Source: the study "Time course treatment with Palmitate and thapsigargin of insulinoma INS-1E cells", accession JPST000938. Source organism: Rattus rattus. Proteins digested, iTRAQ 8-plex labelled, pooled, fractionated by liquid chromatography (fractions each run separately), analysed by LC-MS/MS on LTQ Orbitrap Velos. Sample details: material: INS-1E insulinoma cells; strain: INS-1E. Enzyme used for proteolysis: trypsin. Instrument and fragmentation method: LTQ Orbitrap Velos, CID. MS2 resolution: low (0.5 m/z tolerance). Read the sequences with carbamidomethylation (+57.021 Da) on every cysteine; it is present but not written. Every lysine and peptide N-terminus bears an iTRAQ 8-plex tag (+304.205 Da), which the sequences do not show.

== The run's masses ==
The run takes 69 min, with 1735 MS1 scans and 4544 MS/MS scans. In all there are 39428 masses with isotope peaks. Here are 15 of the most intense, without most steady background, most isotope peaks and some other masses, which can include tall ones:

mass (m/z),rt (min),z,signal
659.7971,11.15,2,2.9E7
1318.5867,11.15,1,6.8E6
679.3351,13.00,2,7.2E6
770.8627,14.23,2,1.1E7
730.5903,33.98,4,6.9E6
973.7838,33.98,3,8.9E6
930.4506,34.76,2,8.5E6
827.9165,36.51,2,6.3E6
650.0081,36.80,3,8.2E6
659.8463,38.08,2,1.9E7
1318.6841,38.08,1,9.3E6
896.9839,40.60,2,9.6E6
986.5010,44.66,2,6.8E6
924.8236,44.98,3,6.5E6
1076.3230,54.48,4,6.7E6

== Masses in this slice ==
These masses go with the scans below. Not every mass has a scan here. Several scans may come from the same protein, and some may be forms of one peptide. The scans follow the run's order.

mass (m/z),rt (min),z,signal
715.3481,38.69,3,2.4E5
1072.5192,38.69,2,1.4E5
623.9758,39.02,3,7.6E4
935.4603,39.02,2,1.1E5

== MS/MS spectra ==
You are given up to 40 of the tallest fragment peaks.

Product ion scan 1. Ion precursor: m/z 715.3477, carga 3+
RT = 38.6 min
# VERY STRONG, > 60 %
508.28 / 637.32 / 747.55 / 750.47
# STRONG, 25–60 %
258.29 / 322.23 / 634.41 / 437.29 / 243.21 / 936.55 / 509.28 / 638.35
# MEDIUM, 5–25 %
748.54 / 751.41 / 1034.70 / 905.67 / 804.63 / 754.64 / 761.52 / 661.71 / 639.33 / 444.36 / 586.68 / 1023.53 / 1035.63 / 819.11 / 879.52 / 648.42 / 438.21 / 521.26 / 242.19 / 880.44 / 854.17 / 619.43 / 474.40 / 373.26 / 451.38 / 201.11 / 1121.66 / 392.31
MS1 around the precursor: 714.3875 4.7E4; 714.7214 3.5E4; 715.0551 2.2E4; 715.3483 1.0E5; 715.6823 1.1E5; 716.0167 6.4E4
Ranked matches: {"SELLGTESSGELEADM(ox)R": 0.99}
Protein: Vesicle transport protein USE1 (Use1, A0A8I6A1D9, Rattus norvegicus)
Assigned peaks: 322.23 = y2+, 392.31 = b1+, 437.29 = y3+, 438.21 = y3+ M+1, 508.28 = y4+, 509.28 = y4+ M+1, 521.26 = b2+, 619.43 = y5-H2O+, 634.41 = b3+, 637.32 = y5+, 638.35 = y5+ M+1, 747.55 = b4+, 748.54 = b4+ M+1, 750.47 = y6+, 751.41 = y6+ M+1, 754.64 = b12++, 804.63 = b5+, 819.11 = b13++, 879.52 = y7+, 905.67 = b6+, 936.55 = y8+, 1023.53 = y9+, 1034.70 = b7+, 1035.63 = b7+ M+1, 1121.66 = b8+

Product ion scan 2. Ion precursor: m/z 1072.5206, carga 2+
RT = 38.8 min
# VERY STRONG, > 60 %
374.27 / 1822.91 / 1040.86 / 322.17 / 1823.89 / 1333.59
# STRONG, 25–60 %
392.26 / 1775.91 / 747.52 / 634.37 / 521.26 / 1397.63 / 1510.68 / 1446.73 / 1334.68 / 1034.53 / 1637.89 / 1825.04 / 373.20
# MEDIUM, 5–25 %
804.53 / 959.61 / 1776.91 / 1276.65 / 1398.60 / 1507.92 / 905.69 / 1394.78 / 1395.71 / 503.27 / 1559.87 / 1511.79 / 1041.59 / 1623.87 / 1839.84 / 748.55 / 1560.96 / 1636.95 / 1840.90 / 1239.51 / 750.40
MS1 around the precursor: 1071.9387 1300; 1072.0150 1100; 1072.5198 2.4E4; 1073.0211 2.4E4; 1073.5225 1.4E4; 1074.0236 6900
The same neutral mass as scan 1, at another charge and at about the same time. Recurring here: that scan's b2+, b3+, b4+, b5+, b6+, b7+, y2+ and y6+.
Ranked matches: {"SELLGTESSGELEADM(ox)R": 0.99}
Protein: Vesicle transport protein USE1 (Use1, A0A8I6A1D9, Rattus norvegicus)
Assigned peaks: 322.17 = y2+, 392.26 = b1+, 503.27 = b2-H2O+, 521.26 = b2+, 634.37 = b3+, 747.52 = b4+, 748.55 = b4+ M+1, 750.40 = y6+, 804.53 = b5+, 905.69 = b6+, 1034.53 = b7+, 1239.51 = y11+, 1394.78 = b11+, 1395.71 = b11+ M+1, 1397.63 = y13+, 1398.60 = y13+ M+1, 1507.92 = b12+, 1510.68 = y14+, 1511.79 = y14+ M+1, 1623.87 = y15+, 1636.95 = b13+, 1822.91 = b15+, 1823.89 = b15+ M+1

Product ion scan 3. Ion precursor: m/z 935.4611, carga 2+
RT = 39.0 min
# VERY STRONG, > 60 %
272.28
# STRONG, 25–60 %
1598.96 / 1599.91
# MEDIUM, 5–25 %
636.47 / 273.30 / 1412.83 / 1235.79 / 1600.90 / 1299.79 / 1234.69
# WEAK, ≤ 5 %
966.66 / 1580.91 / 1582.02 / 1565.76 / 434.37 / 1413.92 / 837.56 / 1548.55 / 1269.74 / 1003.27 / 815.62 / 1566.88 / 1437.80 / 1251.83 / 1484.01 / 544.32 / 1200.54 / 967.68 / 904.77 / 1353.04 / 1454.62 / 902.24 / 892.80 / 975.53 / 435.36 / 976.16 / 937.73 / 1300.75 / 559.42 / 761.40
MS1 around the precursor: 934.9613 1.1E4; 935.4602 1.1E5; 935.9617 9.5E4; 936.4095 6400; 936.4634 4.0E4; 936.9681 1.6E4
Ranked matches: {"ESDSNEFSVIADPR": 0.99}
Protein: Endoplasmin (Hsp90b1, Q66HD0, Rattus norvegicus)
Assigned peaks: 272.28 = y2+, 434.37 = b1+, 636.47 = b3+, 837.56 = b5+, 904.77 = y8+, 966.66 = b6+, 967.68 = b6+ M+1, 1200.54 = b8+, 1234.69 = y11+, 1299.79 = b9+, 1300.75 = b9+ M+1, 1412.83 = b10+, 1413.92 = b10+ M+1, 1484.01 = b11+, 1580.91 = b12-H2O+, 1598.96 = b12+, 1599.91 = b12+ M+1

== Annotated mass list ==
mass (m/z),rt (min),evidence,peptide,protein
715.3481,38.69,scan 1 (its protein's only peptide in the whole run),SELLGTESSGELEADM(ox)R,Use1 (rests on one peptide)
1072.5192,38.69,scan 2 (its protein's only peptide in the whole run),SELLGTESSGELEADM(ox)R,Use1 (rests on one peptide)
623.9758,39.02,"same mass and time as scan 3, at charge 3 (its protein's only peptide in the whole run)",ESDSNEFSVIADPR,Hsp90b1 (rests on one peptide)
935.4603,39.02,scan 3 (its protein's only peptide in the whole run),ESDSNEFSVIADPR,Hsp90b1 (rests on one peptide)